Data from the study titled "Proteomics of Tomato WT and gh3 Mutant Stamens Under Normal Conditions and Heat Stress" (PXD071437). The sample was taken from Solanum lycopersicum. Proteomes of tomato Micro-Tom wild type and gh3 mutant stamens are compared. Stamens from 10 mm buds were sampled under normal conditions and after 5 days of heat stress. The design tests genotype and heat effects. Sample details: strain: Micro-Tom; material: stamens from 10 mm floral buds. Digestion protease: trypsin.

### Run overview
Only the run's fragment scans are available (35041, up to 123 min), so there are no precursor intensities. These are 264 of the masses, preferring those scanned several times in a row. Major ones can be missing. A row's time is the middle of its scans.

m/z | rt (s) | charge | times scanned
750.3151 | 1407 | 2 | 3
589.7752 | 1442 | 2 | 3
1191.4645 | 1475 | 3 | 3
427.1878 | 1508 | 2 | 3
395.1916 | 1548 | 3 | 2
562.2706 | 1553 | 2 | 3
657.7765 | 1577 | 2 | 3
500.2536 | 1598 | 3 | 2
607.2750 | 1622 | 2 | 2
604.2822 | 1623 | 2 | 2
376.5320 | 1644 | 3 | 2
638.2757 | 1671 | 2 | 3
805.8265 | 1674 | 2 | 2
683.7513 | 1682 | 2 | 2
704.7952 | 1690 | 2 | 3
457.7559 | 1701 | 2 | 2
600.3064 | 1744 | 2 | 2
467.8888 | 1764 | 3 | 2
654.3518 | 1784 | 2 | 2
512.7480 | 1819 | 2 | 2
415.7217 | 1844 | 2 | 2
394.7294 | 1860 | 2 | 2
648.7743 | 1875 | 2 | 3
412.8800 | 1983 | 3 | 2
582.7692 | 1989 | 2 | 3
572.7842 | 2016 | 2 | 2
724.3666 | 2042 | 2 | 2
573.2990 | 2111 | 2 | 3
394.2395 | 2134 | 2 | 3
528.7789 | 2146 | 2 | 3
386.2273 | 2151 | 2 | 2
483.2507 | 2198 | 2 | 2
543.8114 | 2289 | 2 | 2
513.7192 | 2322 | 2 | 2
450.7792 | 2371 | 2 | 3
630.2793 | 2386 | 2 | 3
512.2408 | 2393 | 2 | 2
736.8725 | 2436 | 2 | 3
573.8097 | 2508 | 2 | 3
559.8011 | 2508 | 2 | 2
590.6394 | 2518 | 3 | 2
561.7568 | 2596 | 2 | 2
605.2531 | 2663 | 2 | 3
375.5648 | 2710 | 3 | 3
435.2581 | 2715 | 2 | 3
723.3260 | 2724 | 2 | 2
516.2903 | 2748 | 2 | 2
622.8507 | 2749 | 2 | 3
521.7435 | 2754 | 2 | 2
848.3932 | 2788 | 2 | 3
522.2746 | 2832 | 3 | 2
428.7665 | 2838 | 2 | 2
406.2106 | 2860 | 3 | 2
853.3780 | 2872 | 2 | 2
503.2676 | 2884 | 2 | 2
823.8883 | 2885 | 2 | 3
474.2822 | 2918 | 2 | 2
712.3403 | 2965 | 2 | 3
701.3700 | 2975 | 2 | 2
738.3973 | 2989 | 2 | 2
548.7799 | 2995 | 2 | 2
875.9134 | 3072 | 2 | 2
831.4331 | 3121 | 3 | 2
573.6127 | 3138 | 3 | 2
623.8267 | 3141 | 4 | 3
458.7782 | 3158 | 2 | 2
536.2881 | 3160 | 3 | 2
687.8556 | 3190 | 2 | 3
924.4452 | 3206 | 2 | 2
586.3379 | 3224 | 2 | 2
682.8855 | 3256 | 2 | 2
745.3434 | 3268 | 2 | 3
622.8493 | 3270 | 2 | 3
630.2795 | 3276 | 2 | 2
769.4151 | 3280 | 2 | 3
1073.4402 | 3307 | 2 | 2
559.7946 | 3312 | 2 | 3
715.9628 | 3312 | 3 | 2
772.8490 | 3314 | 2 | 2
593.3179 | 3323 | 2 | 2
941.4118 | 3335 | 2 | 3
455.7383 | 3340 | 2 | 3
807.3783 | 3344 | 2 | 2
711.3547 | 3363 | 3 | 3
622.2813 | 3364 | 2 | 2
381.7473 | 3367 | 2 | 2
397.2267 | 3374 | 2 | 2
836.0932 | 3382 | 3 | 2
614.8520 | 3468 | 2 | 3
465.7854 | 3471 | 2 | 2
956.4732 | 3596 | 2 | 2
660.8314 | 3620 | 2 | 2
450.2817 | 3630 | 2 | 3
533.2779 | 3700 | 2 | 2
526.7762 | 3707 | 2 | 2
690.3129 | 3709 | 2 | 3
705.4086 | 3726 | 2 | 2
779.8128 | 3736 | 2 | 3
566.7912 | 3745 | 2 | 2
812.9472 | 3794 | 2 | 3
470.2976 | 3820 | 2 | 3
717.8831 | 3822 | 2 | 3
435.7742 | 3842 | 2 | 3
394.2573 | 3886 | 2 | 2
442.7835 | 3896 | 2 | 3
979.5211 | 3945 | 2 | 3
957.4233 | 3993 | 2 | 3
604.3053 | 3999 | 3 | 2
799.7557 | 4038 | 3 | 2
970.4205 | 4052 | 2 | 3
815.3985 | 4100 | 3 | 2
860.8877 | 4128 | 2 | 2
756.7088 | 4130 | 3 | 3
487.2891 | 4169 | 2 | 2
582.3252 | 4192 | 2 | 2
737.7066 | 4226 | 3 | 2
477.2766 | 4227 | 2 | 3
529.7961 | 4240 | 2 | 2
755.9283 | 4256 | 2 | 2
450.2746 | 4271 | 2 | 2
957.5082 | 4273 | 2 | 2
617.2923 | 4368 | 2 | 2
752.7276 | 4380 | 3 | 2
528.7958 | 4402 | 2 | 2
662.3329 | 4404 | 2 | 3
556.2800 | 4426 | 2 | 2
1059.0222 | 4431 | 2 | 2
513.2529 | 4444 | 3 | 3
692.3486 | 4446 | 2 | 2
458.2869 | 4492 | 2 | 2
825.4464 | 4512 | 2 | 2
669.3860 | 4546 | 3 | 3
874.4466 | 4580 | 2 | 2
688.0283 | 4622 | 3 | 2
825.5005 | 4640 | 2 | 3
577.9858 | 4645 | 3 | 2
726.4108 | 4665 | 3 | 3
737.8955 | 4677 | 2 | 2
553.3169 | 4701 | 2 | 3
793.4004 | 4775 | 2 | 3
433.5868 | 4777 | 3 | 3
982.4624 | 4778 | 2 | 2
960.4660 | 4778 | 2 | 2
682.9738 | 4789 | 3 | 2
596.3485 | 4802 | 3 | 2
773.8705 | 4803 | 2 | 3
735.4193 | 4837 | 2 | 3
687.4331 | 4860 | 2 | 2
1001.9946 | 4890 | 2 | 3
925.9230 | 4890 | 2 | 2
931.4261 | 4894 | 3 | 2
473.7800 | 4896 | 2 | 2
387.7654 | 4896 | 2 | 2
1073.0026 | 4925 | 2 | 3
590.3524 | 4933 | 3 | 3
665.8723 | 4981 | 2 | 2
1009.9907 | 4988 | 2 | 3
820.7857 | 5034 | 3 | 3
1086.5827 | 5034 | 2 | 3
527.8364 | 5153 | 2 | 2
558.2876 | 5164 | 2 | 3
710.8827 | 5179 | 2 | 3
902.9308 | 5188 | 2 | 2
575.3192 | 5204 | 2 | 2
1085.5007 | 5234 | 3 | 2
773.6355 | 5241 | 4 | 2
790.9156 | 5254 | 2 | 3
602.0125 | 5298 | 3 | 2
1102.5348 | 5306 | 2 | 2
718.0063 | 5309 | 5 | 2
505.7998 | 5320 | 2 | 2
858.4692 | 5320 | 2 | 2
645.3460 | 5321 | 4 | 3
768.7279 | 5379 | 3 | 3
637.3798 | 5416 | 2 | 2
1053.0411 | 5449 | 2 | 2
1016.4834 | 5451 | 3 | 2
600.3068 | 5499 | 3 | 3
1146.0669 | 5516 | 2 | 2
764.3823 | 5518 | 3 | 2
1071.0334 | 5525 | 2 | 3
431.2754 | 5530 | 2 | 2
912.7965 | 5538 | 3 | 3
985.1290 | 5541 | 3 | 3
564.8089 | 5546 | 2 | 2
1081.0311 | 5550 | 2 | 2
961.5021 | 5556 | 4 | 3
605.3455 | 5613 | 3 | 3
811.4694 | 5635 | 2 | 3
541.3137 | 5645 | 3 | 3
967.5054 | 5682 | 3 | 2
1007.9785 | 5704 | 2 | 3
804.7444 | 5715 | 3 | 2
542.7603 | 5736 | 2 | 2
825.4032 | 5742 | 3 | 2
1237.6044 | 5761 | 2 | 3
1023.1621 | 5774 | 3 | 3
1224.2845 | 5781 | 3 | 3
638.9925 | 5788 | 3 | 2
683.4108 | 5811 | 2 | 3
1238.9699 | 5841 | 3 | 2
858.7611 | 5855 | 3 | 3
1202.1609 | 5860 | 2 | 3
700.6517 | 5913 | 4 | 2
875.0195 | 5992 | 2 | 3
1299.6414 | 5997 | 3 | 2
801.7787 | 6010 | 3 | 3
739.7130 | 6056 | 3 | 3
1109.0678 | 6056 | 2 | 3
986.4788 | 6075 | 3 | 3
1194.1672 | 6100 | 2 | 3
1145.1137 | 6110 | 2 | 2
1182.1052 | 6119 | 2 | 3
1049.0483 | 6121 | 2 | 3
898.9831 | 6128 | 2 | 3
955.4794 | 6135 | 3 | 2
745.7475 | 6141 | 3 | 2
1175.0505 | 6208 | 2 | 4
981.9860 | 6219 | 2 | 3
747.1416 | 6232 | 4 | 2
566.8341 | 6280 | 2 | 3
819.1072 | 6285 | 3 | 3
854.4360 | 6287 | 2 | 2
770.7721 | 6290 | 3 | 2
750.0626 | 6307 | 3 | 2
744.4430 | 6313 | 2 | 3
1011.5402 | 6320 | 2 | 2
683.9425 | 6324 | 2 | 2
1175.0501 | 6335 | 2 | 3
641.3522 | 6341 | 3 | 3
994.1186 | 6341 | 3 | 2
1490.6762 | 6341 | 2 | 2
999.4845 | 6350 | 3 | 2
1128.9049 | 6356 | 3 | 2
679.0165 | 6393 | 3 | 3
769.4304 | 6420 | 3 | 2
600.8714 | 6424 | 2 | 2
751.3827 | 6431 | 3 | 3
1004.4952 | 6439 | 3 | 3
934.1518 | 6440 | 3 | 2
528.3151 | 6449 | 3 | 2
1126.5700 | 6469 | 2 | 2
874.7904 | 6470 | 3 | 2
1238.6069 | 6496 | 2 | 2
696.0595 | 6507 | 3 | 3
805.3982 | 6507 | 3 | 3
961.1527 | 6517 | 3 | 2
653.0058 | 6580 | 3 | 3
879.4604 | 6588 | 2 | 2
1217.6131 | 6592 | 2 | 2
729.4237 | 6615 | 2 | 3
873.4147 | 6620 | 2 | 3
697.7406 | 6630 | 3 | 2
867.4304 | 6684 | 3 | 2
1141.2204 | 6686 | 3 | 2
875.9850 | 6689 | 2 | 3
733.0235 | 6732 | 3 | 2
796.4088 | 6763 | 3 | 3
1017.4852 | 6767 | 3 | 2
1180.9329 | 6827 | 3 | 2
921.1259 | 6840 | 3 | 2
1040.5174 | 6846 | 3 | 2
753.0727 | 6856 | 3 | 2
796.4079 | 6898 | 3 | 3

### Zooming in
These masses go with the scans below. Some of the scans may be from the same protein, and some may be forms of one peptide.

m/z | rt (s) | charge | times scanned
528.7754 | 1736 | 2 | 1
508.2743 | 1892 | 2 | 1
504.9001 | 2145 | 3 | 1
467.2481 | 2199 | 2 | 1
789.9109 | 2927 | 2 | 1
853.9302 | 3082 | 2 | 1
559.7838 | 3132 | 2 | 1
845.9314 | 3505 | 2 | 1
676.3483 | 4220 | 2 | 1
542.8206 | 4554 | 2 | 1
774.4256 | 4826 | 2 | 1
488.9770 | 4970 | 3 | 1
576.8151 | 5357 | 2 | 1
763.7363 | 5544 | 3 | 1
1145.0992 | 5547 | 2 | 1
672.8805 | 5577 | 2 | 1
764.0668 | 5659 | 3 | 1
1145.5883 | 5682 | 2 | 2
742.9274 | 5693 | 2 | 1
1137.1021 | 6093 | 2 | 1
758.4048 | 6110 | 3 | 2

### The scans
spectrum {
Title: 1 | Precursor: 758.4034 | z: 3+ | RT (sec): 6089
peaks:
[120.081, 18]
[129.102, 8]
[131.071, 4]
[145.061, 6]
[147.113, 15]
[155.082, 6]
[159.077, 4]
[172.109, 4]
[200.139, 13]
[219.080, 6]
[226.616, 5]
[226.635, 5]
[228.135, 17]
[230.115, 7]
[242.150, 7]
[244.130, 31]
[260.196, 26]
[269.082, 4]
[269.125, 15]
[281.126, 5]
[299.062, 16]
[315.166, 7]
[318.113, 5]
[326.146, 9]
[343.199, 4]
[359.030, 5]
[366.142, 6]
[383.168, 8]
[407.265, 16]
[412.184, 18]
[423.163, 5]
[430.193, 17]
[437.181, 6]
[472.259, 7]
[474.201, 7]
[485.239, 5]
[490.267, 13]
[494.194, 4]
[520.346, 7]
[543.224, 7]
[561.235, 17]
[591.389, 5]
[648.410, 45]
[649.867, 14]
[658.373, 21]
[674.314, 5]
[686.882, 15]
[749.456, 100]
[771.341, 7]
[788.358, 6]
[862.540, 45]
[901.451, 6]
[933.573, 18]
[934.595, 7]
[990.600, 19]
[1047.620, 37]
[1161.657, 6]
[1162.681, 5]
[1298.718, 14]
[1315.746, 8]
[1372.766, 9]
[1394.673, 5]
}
Rank 1: SGVADMINLGPGNGGAITGALFLK
ID confidence: near certain
From: Leucine aminopeptidase A2, chloroplastic (LAPA2, O24022)
Assigned peaks:
120.081 imm(F)
129.102 y1-H2O
145.061 b2
147.113 y1
155.082 int(GP)
159.077 int(TG)
200.139 int(IN-CO)
228.135 int(IN)
230.115 int(TGA)
242.150 int(GAI)
244.130 b3
260.196 y2
269.125 int(PGN)
315.166 b4
318.113 int(ADM)
326.146 int(GPGN)
343.199 int(GAIT)
383.168 int(PGNGG)
407.265 y3
412.184 b5-H2O
430.193 b5
472.259 int(MINL)
474.201 int(DMIN)
520.346 y4
543.224 b6-H2O
561.235 b6
591.389 y5
648.410 y6
649.867 y14-NH3²⁺
658.373 y14²⁺
674.314 b7
686.882 y15²⁺
749.456 y7
771.341 b8-NH3
788.358 b8
862.540 y8
901.451 b9
933.573 y9
990.600 y10
1047.620 y11
1161.657 y12
1298.718 y14-NH3
1315.746 y14
1372.766 y15

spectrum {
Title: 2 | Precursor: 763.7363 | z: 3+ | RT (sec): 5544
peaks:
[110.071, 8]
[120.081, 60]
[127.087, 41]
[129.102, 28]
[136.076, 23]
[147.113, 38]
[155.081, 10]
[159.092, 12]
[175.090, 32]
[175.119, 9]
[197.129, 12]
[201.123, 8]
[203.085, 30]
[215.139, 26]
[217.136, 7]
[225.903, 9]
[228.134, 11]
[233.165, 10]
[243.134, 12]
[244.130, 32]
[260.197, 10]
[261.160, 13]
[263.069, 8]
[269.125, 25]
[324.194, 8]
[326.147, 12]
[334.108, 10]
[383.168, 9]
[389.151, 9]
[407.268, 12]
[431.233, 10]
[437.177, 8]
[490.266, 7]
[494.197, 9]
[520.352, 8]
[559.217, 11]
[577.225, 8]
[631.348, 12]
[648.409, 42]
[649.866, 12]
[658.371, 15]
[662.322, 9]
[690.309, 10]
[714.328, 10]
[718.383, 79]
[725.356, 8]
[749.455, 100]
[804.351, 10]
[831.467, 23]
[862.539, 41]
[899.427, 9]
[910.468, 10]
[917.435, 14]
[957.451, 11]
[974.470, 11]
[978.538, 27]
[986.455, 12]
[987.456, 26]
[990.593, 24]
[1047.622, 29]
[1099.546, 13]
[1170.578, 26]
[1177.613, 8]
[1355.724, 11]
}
Compared with scan 1, this peptide measures about 16.00 Da heavier. Recurring here: that scan's y3, y4, y6, y7, y8, y10, y11 and y14²⁺. Moved by the same mass: scan 1's b6 to 577.225, b7 to 690.309, b8 to 804.351, b9 to 917.435.
Rank 1: SGVADM(+15.99)INLGPGNGGAITGALFLK
ID confidence: near certain
From: Leucine aminopeptidase A2, chloroplastic (LAPA2, O24022)
Assigned peaks:
120.081 imm(F)
127.087 int(GP-CO)
129.102 y1-H2O
147.113 y1
155.081 int(GP)
197.129 int(IT-H2O)
215.139 int(IT)
228.134 int(IN)
233.165 int(LF-CO)
244.130 b3
260.197 y2
261.160 int(LF)
263.069 int(DM(+15.99))
269.125 int(PGN)
326.147 int(GPGN)
334.108 int(ADM(+15.99))
383.168 int(PGNGG)
407.268 y3
520.352 y4
559.217 b6-H2O
577.225 b6
648.409 y6
649.866 y14-NH3²⁺
658.371 y14²⁺
662.322 a7
690.309 b7
749.455 y7
804.351 b8
862.539 y8
899.427 b9-H2O
910.468 b10-CH4SO
917.435 b9
957.451 b10-NH3
974.470 b10
990.593 y10
1047.622 y11
1355.724 y15-NH3

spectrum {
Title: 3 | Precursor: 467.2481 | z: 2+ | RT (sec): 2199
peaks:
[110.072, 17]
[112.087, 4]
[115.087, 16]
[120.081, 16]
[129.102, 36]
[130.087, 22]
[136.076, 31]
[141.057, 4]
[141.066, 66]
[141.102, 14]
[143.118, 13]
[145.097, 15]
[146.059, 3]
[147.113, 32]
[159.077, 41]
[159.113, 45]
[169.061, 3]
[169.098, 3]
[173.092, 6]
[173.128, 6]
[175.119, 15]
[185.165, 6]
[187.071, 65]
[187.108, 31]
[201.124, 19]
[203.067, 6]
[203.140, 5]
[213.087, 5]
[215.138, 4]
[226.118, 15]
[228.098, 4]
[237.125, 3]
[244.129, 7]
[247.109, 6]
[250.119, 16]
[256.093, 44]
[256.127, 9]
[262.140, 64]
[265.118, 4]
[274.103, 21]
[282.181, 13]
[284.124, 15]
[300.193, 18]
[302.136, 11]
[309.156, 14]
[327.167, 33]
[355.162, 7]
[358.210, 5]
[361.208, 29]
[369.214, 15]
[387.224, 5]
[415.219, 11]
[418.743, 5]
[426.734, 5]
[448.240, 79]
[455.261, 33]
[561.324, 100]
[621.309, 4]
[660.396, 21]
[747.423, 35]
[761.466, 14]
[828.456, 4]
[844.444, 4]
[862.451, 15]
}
Rank 1: ADSVISVDK
ID confidence: near certain
From: Uncharacterized protein (A0A3Q7GGH9)
Assigned peaks:
129.102 y1-H2O
130.087 y1-NH3
147.113 y1
159.077 a2
159.113 int(SV-CO)
169.061 b2-H2O
169.098 int(SV-H2O)
173.128 int(IS-CO)
187.071 b2
187.108 int(SV)
201.124 int(IS)
203.067 int(DS)
244.129 y2-H2O
256.093 b3-H2O
262.140 y2
274.103 b3
282.181 int(SVI-H2O)
284.124 int(DSV-H2O)
300.193 int(SVI)
302.136 int(DSV)
355.162 b4-H2O
361.208 y3
387.224 int(SVIS)
415.219 int(DSVI)
448.240 y4
561.324 y5
660.396 y6
747.423 y7
844.444 y8-H2O
862.451 y8

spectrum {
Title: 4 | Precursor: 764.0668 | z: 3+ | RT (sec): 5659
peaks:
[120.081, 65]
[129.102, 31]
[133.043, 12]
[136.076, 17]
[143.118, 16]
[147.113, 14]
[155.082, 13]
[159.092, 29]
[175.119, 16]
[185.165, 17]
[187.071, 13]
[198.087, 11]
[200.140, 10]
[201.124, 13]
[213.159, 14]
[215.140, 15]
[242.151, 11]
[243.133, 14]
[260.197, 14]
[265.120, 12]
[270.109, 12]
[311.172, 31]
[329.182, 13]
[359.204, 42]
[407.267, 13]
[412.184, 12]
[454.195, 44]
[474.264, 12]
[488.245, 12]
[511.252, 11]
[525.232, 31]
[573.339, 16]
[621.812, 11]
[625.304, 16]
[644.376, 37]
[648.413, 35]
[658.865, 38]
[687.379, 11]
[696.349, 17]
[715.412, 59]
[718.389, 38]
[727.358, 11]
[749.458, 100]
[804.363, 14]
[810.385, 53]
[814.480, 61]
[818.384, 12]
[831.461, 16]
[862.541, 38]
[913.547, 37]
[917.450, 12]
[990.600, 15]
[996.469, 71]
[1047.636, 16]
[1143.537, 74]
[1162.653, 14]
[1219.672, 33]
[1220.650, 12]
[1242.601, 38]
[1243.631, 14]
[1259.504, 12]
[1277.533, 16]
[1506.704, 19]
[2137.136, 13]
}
Relative to scan 2, the neutral mass is about 0.99 Da heavier. The peaks in common include that scan's y1, y2, y3, y6, y7, y8, y10 and y11. Shifted by that mass, divided by the ion's charge: scan 2's y14²⁺ to 658.865.
Rank 1: SGVADM(+15.99)INLGPGN(+0.98)GGAITGALFLK
ID confidence: near certain
From: Leucine aminopeptidase A2, chloroplastic (LAPA2, O24022)
Assigned peaks:
120.081 imm(F)
129.102 y1-H2O
147.113 y1
242.151 int(GAI)
260.197 y2
270.109 int(PGN(+0.98))
407.267 y3
412.184 b5-H2O
648.413 y6
658.865 y14²⁺
687.379 y15²⁺
749.458 y7
804.363 b8
862.541 y8
917.450 b9
990.600 y10
1047.636 y11
1162.653 y12
1219.672 y13

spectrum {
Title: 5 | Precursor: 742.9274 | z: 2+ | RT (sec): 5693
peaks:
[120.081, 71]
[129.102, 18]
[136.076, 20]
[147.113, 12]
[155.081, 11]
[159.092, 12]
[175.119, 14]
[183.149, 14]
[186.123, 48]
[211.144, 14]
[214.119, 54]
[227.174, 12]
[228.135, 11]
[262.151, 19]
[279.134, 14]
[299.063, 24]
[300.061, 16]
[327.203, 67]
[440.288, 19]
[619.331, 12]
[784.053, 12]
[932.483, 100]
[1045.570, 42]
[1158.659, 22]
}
Rank 1: NVIILPTFPLDSR
ID confidence: near certain
From: AP2/ERF domain-containing protein (A0A3Q7JIJ2)
Assigned peaks:
120.081 imm(F)
175.119 y1
183.149 int(LP-CO)
186.123 a2
211.144 int(LP)
214.119 b2
227.174 int(II)
262.151 y2
327.203 b3
440.288 b4
932.483 y8
1045.570 y9
1158.659 y10

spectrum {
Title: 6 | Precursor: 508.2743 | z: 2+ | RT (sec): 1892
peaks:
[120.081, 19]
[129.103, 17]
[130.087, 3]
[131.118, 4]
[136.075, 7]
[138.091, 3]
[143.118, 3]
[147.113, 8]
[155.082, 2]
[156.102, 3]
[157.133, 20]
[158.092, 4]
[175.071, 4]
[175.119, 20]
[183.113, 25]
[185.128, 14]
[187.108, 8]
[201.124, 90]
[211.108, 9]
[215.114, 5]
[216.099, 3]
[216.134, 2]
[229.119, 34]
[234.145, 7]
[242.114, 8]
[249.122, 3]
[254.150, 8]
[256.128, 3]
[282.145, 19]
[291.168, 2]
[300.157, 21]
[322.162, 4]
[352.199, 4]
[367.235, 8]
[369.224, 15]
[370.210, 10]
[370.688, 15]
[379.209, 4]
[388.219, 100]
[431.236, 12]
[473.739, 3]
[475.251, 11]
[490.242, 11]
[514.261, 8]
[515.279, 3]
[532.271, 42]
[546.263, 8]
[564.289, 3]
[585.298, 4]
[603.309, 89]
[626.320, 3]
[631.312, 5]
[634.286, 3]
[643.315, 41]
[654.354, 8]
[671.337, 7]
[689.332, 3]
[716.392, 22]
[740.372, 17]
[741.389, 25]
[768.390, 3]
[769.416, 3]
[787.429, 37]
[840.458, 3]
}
Rank 1: EVALAGSPGSK
ID confidence: near certain
From: Transmembrane protein 214-A (LOC101267991, A0A3Q7GIR6)
Assigned peaks:
129.103 y1-H2O
130.087 y1-NH3
147.113 y1
155.082 int(PG)
157.133 int(AL-CO)
185.128 int(AL)
201.124 a2
211.108 b2-H2O
216.099 int(AGS)
216.134 y2-H2O
229.119 b2
234.145 y2
242.114 int(GSP)
282.145 b3-H2O
291.168 y3
300.157 b3
370.210 y4-H2O
388.219 y4
475.251 y5
514.261 y6-H2O
532.271 y6
585.298 y7-H2O
603.309 y7
716.392 y8
769.416 y9-H2O
787.429 y9

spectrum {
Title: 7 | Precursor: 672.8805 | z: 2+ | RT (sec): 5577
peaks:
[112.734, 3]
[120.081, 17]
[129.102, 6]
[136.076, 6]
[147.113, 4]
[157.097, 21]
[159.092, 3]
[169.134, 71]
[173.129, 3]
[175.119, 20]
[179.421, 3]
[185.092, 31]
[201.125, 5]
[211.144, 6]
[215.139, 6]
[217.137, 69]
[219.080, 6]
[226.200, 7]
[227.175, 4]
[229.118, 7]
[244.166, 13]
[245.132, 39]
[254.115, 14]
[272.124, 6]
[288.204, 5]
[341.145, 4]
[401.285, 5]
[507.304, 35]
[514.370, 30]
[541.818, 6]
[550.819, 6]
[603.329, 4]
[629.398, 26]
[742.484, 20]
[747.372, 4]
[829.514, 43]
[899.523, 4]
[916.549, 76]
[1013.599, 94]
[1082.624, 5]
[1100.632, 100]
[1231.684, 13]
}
Rank 1: LMSPSSLDLLLR
ID confidence: near certain
From: Transmembrane protein 214-A (LOC101267991, A0A3Q7GIR6)
Assigned peaks:
157.097 int(SP-CO)
173.129 int(SL-CO)
175.119 y1
185.092 int(SP)
201.125 int(SL)
217.137 a2
219.080 int(MS)
227.175 int(LL)
229.118 int(LD)
245.132 b2
254.115 int(SPS-H2O)
272.124 int(SPS)
288.204 y2
401.285 y3
507.304 y9²⁺
514.370 y4
541.818 y10-H2O²⁺
550.819 y10²⁺
629.398 y5
742.484 y6
829.514 y7
899.523 y8-NH3
916.549 y8
1013.599 y9
1082.624 y10-H2O
1100.632 y10
1231.684 y11

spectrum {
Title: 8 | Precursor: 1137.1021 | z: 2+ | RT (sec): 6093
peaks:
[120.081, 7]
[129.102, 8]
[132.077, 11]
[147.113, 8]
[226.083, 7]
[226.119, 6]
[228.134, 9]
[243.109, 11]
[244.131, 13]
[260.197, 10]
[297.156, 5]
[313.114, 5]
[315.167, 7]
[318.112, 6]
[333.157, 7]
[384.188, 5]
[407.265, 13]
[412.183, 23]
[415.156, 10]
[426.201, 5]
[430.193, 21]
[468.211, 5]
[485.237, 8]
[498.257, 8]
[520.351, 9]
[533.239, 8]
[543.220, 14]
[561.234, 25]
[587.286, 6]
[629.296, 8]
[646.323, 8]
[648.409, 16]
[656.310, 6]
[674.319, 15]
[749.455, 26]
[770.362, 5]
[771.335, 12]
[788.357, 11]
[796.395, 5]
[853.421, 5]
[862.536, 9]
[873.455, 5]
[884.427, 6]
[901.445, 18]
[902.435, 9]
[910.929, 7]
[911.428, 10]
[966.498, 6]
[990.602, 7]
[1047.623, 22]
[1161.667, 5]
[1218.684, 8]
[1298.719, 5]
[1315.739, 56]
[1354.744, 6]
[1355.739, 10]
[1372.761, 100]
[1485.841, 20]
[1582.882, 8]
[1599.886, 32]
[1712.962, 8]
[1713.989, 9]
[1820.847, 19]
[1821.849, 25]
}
The same neutral mass as scan 1, in a different charge state and at about the same time. Shared peaks include that scan's y6, y7, y8, y10, y11, y12, y14 and y15.
Rank 1: SGVADMINLGPGNGGAITGALFLK
ID confidence: near certain
From: Leucine aminopeptidase A2, chloroplastic (LAPA2, O24022)
Assigned peaks:
120.081 imm(F)
129.102 y1-H2O
147.113 y1
226.119 b3-H2O
228.134 int(IN)
244.131 b3
260.197 y2
297.156 b4-H2O
315.167 b4
318.112 int(ADM)
407.265 y3
412.183 b5-H2O
430.193 b5
520.351 y4
533.239 a6
543.220 b6-H2O
561.234 b6
646.323 a7
648.409 y6
656.310 b7-H2O
674.319 b7
749.455 y7
771.335 b8-NH3
788.357 b8
862.536 y8
873.455 a9
884.427 b9-NH3
901.445 b9
990.602 y10
1047.623 y11
1161.667 y12
1218.684 y13
1298.719 y14-NH3
1315.739 y14
1354.744 y15-H2O
1355.739 y15-NH3
1372.761 y15
1485.841 y16
1599.886 y17
1712.962 y18

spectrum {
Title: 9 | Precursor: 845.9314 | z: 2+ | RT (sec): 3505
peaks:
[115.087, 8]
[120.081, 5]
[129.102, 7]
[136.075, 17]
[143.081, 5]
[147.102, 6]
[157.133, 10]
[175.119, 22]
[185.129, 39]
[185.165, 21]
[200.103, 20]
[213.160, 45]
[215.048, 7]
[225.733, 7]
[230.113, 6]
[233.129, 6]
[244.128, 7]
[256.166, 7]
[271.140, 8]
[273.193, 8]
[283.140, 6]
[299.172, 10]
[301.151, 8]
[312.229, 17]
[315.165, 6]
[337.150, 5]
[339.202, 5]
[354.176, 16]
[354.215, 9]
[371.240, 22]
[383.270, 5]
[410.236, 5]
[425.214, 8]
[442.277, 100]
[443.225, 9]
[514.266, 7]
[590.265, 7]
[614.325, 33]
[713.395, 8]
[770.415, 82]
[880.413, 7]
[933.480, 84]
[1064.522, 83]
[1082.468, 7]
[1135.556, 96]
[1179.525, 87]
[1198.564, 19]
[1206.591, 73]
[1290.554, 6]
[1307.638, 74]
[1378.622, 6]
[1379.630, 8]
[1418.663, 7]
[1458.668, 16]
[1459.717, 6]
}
Rank 1: IAAQTAAMYGVGDAPVR
ID confidence: near certain
From: Transmembrane protein 214-A (LOC101267991, A0A3Q7GIR6)
Assigned peaks:
115.087 int(AA-CO)
136.075 imm(Y)
143.081 int(AA)
157.133 a2
175.119 y1
185.129 b2
200.103 int(AQ)
230.113 int(QT)
244.128 int(TAA)
256.166 b3
271.140 int(AAQ)
283.140 int(AQT-H2O)
301.151 int(AQT)
354.215 y3-NH3
371.240 y3
442.277 y4
614.325 y6
713.395 y7
770.415 y8
933.480 y9
1064.522 y10
1135.556 y11
1206.591 y12
1307.638 y13
1418.663 y14-NH3

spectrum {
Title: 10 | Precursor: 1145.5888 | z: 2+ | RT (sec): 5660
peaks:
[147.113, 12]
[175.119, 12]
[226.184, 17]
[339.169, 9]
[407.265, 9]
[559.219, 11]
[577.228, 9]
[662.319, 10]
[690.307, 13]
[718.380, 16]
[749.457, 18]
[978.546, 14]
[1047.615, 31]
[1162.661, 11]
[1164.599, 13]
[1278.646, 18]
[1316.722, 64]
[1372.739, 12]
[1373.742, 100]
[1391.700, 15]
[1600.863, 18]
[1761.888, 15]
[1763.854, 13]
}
Same neutral mass as scan 4, at another charge and at about the same time. The peaks in common include scan 4's y1, y3, y7, y11 and y12.
Rank 1: SGVADM(+15.99)INLGPGN(+0.98)GGAITGALFLK
ID confidence: very likely
From: Leucine aminopeptidase A2, chloroplastic (LAPA2, O24022)
Assigned peaks:
147.113 y1
407.265 y3
559.219 b6-H2O
577.228 b6
662.319 a7
690.307 b7
749.457 y7
1047.615 y11
1162.661 y12
1316.722 y14
1373.742 y15
1600.863 y17

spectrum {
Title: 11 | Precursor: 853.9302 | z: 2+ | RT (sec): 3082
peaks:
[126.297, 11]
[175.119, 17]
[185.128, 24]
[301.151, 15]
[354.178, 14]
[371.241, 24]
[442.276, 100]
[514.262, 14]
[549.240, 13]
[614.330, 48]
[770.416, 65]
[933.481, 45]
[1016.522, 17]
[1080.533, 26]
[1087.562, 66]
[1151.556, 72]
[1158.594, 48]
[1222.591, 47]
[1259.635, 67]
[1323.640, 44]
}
Compared with scan 9, the neutral mass is about 16.00 Da heavier. Recurring here: that scan's b2, y1, y3, y4, y6, y8 and y9. Shifted by that mass: scan 9's y11 to 1151.556, y12 to 1222.591, y13 to 1323.640.
Rank 1: IAAQTAAM(+15.99)YGVGDAPVR
ID confidence: near certain
From: Transmembrane protein 214-A (LOC101267991, A0A3Q7GIR6)
Assigned peaks:
175.119 y1
185.128 b2
301.151 int(AQT)
371.241 y3
442.276 y4
614.330 y6
770.416 y8
933.481 y9
1016.522 y10-CH4SO
1087.562 y11-CH4SO
1151.556 y11
1158.594 y12-CH4SO
1222.591 y12
1259.635 y13-CH4SO
1323.640 y13

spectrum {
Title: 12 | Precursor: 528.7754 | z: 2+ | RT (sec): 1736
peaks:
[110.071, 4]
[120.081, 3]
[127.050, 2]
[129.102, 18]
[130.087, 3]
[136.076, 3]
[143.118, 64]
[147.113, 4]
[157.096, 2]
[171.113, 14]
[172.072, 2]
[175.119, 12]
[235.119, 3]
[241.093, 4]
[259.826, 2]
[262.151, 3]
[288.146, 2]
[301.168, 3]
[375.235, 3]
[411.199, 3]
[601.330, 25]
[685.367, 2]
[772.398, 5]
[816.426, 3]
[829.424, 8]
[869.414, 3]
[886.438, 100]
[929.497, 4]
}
Rank 1: AVGGGNPELSR
ID confidence: near certain
From: Transmembrane protein 214-A (LOC101267991, A0A3Q7GIR6)
Assigned peaks:
129.102 int(VG-CO)
143.118 a2
157.096 int(VG)
171.113 b2
172.072 int(GN)
175.119 y1
262.151 y2
301.168 y5²⁺
375.235 y3
601.330 y5
772.398 y7
829.424 y8
869.414 y9-NH3
886.438 y9

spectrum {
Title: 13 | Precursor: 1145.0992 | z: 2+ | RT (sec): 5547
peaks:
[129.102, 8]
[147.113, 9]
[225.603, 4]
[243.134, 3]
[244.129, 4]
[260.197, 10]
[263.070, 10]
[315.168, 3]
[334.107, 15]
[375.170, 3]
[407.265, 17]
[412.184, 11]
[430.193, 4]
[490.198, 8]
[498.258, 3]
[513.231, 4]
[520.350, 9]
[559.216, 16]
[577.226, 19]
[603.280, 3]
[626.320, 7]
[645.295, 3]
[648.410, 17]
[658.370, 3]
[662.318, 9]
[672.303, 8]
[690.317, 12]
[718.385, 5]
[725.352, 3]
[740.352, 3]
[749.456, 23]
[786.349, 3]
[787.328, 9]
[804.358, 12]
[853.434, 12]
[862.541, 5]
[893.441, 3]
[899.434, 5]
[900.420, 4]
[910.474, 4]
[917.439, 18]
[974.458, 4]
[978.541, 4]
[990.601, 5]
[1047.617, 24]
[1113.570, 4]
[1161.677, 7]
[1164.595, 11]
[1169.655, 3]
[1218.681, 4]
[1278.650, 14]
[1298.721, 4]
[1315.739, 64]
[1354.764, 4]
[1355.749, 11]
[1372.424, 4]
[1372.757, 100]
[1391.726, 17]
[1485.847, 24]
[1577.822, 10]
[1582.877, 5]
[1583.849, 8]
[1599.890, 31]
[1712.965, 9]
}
The same neutral mass as scan 2, in a different charge state and at about the same time. Shared peaks include scan 2's y3, y4, y6, y7, y8, y10, y11 and y14²⁺.
Rank 1: SGVADM(+15.99)INLGPGNGGAITGALFLK
ID confidence: near certain
From: Leucine aminopeptidase A2, chloroplastic (LAPA2, O24022)
Assigned peaks:
129.102 y1-H2O
147.113 y1
244.129 b3
260.197 y2
263.070 int(DM(+15.99))
315.168 b4
334.107 int(ADM(+15.99))
375.170 int(M(+15.99)IN)
407.265 y3
412.184 b5-H2O
430.193 b5
490.198 int(DM(+15.99)IN)
513.231 b6-CH4SO
520.350 y4
559.216 b6-H2O
577.226 b6
648.410 y6
658.370 y14²⁺
662.318 a7
672.303 b7-H2O
690.317 b7
749.456 y7
786.349 b8-H2O
787.328 b8-NH3
804.358 b8
862.541 y8
899.434 b9-H2O
900.420 b9-NH3
917.439 b9
974.458 b10
990.601 y10
1047.617 y11
1161.677 y12
1218.681 y13
1298.721 y14-NH3
1315.739 y14
1354.764 y15-H2O
1355.749 y15-NH3
1372.757 y15
1485.847 y16
1582.877 y17-NH3
1599.890 y17
1712.965 y18

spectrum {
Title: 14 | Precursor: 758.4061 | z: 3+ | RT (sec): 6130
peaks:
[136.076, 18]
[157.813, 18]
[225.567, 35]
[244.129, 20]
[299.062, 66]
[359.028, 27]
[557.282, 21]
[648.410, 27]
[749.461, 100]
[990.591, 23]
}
Same neutral mass as scan 8, at another charge. The peaks in common include that scan's b3, y6, y7 and y10.
Rank 1: SGVADMINLGPGNGGAITGALFLK
ID confidence: toss-up
From: Leucine aminopeptidase A2, chloroplastic (LAPA2, O24022), if the peptide is right
Assigned peaks:
244.129 b3
648.410 y6
749.461 y7
990.591 y10

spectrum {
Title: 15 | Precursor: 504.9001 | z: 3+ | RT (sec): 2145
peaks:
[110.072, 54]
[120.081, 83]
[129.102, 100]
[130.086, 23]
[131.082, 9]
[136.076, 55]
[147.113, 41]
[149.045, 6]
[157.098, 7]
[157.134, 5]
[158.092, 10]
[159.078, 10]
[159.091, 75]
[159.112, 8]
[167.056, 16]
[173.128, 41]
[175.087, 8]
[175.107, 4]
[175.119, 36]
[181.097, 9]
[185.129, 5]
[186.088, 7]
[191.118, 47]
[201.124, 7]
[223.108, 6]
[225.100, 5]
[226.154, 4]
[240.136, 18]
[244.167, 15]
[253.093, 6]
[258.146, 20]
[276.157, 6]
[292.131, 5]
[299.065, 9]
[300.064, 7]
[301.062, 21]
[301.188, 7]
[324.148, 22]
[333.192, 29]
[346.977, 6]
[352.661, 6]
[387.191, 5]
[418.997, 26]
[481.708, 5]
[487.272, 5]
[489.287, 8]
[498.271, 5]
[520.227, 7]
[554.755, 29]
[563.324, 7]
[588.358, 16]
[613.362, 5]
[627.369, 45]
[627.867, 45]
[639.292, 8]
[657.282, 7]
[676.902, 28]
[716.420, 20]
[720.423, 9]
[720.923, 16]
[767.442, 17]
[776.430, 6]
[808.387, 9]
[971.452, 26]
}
Rank 1: AFWHSQVHDEEK
ID confidence: near certain
From: Uncharacterized protein (A0A3Q7GGH9)
Assigned peaks:
110.072 imm(H)
120.081 imm(F)
129.102 y1-H2O
130.086 y1-NH3
147.113 y1
159.091 imm(W)
191.118 a2
258.146 y2-H2O
276.157 y2
387.191 y3-H2O
520.227 y4
554.755 b9²⁺
639.292 y10-NH3²⁺
657.282 y5
971.452 y8

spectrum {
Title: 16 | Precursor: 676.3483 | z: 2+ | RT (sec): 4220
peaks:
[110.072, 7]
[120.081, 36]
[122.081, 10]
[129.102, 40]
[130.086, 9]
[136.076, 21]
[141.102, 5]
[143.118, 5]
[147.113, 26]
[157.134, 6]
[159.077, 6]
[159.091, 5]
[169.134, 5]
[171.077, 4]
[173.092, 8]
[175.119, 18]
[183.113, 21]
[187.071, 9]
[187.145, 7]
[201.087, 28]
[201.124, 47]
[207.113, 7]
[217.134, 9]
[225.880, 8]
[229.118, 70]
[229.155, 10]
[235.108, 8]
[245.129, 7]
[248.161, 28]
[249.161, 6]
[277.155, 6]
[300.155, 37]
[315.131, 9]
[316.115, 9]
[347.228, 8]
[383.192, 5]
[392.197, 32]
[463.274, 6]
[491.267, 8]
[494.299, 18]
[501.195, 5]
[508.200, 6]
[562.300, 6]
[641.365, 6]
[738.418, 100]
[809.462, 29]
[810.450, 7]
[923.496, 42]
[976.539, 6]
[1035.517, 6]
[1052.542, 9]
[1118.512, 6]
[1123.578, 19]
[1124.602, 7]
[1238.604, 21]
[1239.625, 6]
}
Rank 1: LDAENAPFFVTK
ID confidence: near certain
From: Thioredoxin domain-containing protein (LOC101245225, A0A3Q7FJJ5)
Assigned peaks:
120.081 imm(F)
129.102 y1-H2O
130.086 y1-NH3
147.113 y1
159.077 int(DA-CO)
173.092 int(AE-CO)
187.071 int(DA)
201.087 int(AE)
201.124 a2
217.134 int(PF-CO)
229.118 b2
245.129 int(PF)
248.161 y2
300.155 b3
315.131 int(AEN)
316.115 int(DAE)
347.228 y3
392.197 int(PFF)
491.267 int(PFFV)
494.299 y4
641.365 y5
738.418 y6
809.462 y7
923.496 y8
1035.517 y9-NH3
1052.542 y9
1123.578 y10
1238.604 y11

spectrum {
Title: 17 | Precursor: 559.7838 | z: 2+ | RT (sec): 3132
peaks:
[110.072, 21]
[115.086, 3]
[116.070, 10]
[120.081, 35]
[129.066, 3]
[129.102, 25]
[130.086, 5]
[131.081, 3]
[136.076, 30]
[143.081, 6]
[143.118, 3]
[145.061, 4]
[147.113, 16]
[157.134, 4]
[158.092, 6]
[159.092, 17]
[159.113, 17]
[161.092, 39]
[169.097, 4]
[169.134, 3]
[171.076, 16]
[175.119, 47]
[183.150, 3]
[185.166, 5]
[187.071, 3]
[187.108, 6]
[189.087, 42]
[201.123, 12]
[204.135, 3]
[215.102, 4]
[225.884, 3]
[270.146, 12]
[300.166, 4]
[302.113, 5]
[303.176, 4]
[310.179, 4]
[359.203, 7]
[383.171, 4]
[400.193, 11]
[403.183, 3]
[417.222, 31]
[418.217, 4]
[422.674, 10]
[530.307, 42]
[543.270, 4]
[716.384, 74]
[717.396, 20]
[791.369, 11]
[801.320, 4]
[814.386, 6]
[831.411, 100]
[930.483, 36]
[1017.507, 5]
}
Rank 1: TSVDWINQR
ID confidence: likely
Alternative assignments: TSVDWLNQR [long shot]
Leucine and isoleucine cannot be told apart here.
From: Transmembrane protein 214-A (LOC101267991, A0A3Q7GIR6)
Assigned peaks (first sequence):
158.092 y1-NH3
159.092 imm(W)
159.113 int(SV-CO)
161.092 a2
169.097 int(SV-H2O)
171.076 b2-H2O
175.119 y1
187.108 int(SV)
189.087 b2
215.102 int(VD)
270.146 b3-H2O
302.113 int(DW)
303.176 y2
400.193 y3-NH3
403.183 b4
417.222 y3
530.307 y4
716.384 y5
814.386 y6-NH3
831.411 y6
930.483 y7
1017.507 y8

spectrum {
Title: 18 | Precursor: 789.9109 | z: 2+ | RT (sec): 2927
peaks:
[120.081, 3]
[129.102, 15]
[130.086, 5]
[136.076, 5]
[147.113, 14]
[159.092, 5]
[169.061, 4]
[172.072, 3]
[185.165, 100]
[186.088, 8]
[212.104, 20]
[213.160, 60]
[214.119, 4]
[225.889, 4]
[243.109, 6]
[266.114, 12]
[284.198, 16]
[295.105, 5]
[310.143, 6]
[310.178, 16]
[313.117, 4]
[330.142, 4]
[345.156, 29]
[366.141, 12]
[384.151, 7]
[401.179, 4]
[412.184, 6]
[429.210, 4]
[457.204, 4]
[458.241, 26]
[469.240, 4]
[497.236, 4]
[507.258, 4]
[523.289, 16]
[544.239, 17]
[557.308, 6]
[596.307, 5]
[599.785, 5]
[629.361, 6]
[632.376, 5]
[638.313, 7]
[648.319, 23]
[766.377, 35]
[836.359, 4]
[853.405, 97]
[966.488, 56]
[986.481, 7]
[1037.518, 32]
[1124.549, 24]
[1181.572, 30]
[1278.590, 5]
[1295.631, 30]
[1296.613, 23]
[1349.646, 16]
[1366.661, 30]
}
Rank 1: VIANGSAISGADNVYK
ID confidence: near certain
From: Transmembrane protein 214-A (LOC101267991, A0A3Q7GIR6)
Assigned peaks:
129.102 y1-H2O
130.086 y1-NH3
136.076 imm(Y)
147.113 y1
172.072 int(NG)
185.165 a2
186.088 int(AN)
213.160 b2
214.119 int(NV)
243.109 int(ANG)
284.198 b3
310.178 y2
330.142 int(ANGS)
523.289 y4
596.307 b7-NH3
638.313 y5
648.319 y13²⁺
766.377 y7
853.405 y8
966.488 y9
1037.518 y10
1124.549 y11
1181.572 y12
1278.590 y13-NH3
1295.631 y13
1349.646 y14-NH3
1366.661 y14

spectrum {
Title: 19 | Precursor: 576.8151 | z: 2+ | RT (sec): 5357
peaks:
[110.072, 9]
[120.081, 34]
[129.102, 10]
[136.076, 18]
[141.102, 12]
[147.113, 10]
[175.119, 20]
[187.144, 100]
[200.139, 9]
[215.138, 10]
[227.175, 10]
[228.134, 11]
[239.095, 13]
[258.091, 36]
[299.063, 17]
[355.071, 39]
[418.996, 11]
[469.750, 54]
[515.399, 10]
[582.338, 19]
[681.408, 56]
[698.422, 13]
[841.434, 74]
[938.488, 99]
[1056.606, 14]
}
Rank 1: TLPC(+57.02)VIFFR
ID confidence: near certain
From: Thioredoxin domain-containing protein (LOC101245225, A0A3Q7FJJ5)
Assigned peaks:
120.081 imm(F)
175.119 y1
187.144 a2
215.138 b2
258.091 int(PC(+57.02))
469.750 y7²⁺
582.338 y4
681.408 y5
841.434 y6
938.488 y7

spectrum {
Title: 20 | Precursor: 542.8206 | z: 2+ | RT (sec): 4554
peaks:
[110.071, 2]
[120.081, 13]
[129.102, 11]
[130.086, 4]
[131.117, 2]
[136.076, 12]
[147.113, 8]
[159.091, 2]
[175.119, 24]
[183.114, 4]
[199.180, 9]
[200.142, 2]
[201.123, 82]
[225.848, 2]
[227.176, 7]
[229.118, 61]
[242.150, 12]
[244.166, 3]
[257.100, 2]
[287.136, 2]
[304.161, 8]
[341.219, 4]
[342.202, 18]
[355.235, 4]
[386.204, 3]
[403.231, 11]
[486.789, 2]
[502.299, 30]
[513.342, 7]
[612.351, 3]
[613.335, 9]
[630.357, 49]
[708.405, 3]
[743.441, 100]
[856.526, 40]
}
Rank 1: DLILQVVER
ID confidence: near certain
From: Transmembrane protein 214-A (LOC101267991, A0A3Q7GIR6)
Assigned peaks:
175.119 y1
199.180 int(LI-CO)
201.123 a2
227.176 int(LI)
229.118 b2
242.150 int(LQ)
287.136 y2-NH3
304.161 y2
341.219 int(LQV)
342.202 b3
355.235 int(ILQ)
386.204 y3-NH3
403.231 y3
502.299 y4
612.351 y5-H2O
613.335 y5-NH3
630.357 y5
743.441 y6
856.526 y7

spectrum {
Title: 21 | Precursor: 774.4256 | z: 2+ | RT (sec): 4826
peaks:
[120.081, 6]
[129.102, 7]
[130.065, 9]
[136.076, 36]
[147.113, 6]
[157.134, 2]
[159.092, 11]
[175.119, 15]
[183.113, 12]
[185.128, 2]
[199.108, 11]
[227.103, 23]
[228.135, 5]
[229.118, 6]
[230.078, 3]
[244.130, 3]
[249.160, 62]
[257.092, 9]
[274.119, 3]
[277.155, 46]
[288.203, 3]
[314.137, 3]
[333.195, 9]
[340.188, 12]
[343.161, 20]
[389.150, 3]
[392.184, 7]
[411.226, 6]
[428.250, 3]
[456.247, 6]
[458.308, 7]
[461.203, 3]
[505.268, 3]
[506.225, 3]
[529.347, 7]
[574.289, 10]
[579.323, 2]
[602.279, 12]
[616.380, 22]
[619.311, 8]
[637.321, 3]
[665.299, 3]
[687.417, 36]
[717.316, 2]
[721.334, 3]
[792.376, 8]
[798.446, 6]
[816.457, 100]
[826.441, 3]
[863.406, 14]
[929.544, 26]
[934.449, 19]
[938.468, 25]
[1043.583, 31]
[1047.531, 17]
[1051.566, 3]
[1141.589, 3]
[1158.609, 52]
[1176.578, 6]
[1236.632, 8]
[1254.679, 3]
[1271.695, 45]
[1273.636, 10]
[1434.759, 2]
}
Rank 1: IYLDNIEASAAVLR
ID confidence: near certain
From: Transmembrane protein 214-A (LOC101267991, A0A3Q7GIR6)
Assigned peaks:
136.076 imm(Y)
175.119 y1
228.135 int(NI)
229.118 int(LD)
230.078 int(DN)
249.160 a2
277.155 b2
288.203 y2
343.161 int(LDN)
392.184 int(YLD)
456.247 int(LDNI)
458.308 y4
505.268 b4
506.225 int(YLDN)
529.347 y5
602.279 b5-NH3
616.380 y6
619.311 b5
687.417 y7
798.446 y8-H2O
816.457 y8
929.544 y9
1043.583 y10
1141.589 y11-NH3
1158.609 y11
1254.679 y12-NH3
1271.695 y12
1434.759 y13
Probable co-eluting peptide: WSPELAAAC(+57.02)EVWK [z=2] - y1 147.113, b2 274.119, y2 333.195, y5 721.334, y6 792.376, y7 863.406, y8 934.449, y9 1047.531, y10 1176.578

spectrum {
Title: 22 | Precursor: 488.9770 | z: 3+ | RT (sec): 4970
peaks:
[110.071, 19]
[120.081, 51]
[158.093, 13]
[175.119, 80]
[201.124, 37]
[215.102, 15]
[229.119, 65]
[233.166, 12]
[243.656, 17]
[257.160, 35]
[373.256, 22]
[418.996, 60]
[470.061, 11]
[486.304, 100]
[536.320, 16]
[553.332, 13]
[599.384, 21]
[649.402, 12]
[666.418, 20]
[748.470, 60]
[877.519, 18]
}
Rank 1: KPDVLITVLPTIR
ID confidence: very likely
From: Transmembrane protein 214-A (LOC101267991, A0A3Q7GIR6)
Assigned peaks:
158.093 y1-NH3
175.119 y1
243.656 y4²⁺
486.304 y4
553.332 b5
599.384 y5
649.402 b6-NH3
666.418 b6

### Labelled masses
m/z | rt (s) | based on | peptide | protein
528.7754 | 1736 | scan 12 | AVGGGNPELSR | Transmembrane protein 214-A (A0A3Q7GIR6)
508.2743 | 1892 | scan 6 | EVALAGSPGSK | Transmembrane protein 214-A (A0A3Q7GIR6)
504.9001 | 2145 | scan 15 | AFWHSQVHDEEK | Uncharacterized protein (A0A3Q7GGH9)
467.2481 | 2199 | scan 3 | ADSVISVDK | Uncharacterized protein (A0A3Q7GGH9)
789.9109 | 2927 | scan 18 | VIANGSAISGADNVYK | Transmembrane protein 214-A (A0A3Q7GIR6)
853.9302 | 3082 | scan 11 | IAAQTAAM(+15.99)YGVGDAPVR | Transmembrane protein 214-A (A0A3Q7GIR6)
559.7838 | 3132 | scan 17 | TSVDWINQR (I or L uncertain) | Transmembrane protein 214-A (A0A3Q7GIR6)
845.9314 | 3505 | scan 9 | IAAQTAAMYGVGDAPVR | Transmembrane protein 214-A (A0A3Q7GIR6)
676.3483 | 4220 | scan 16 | LDAENAPFFVTK | Thioredoxin domain-containing protein (A0A3Q7FJJ5)
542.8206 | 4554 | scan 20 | DLILQVVER | Transmembrane protein 214-A (A0A3Q7GIR6)
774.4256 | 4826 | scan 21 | IYLDNIEASAAVLR | Transmembrane protein 214-A (A0A3Q7GIR6)
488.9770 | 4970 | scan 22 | KPDVLITVLPTIR | Transmembrane protein 214-A (A0A3Q7GIR6)
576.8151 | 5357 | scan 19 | TLPC(+57.02)VIFFR | Thioredoxin domain-containing protein (A0A3Q7FJJ5)
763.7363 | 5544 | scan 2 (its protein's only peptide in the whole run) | SGVADM(+15.99)INLGPGNGGAITGALFLK | LAPA2 (rests on one peptide)
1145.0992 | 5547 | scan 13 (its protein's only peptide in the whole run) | SGVADM(+15.99)INLGPGNGGAITGALFLK | LAPA2 (rests on one peptide)
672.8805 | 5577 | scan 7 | LMSPSSLDLLLR | Transmembrane protein 214-A (A0A3Q7GIR6)
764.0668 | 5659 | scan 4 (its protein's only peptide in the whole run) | SGVADM(+15.99)INLGPGN(+0.98)GGAITGALFLK | LAPA2 (rests on one peptide)
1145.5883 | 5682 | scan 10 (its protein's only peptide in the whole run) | SGVADM(+15.99)INLGPGN(+0.98)GGAITGALFLK | LAPA2 (rests on one peptide)
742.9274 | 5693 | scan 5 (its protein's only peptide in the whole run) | NVIILPTFPLDSR | AP2/ERF domain-containing protein (A0A3Q7JIJ2) (rests on one peptide)
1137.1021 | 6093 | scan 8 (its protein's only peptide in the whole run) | SGVADMINLGPGNGGAITGALFLK | LAPA2 (rests on one peptide)
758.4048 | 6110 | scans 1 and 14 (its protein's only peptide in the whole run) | SGVADMINLGPGNGGAITGALFLK | LAPA2 (rests on one peptide)

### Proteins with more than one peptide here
- Scans 3 and 15: 2 peptides of Uncharacterized protein (A0A3Q7GGH9). These scans cover residues 2-10 and 13-24 of its 112 residues.
- Scans 6, 7, 9, 11, 12, 17, 18, 20, 21 and 22: 9 peptides of Transmembrane protein 214-A (LOC101267991, A0A3Q7GIR6). These scans cover residues 45-60, 73-89, 211-219, 275-287, 340-348, 370-381, 406-416, 432-442 and 465-478 of its 583 residues.
- Scans 16 and 19: 2 peptides of Thioredoxin domain-containing protein (LOC101245225, A0A3Q7FJJ5). These scans cover residues 138-149 and 154-162 of its 228 residues.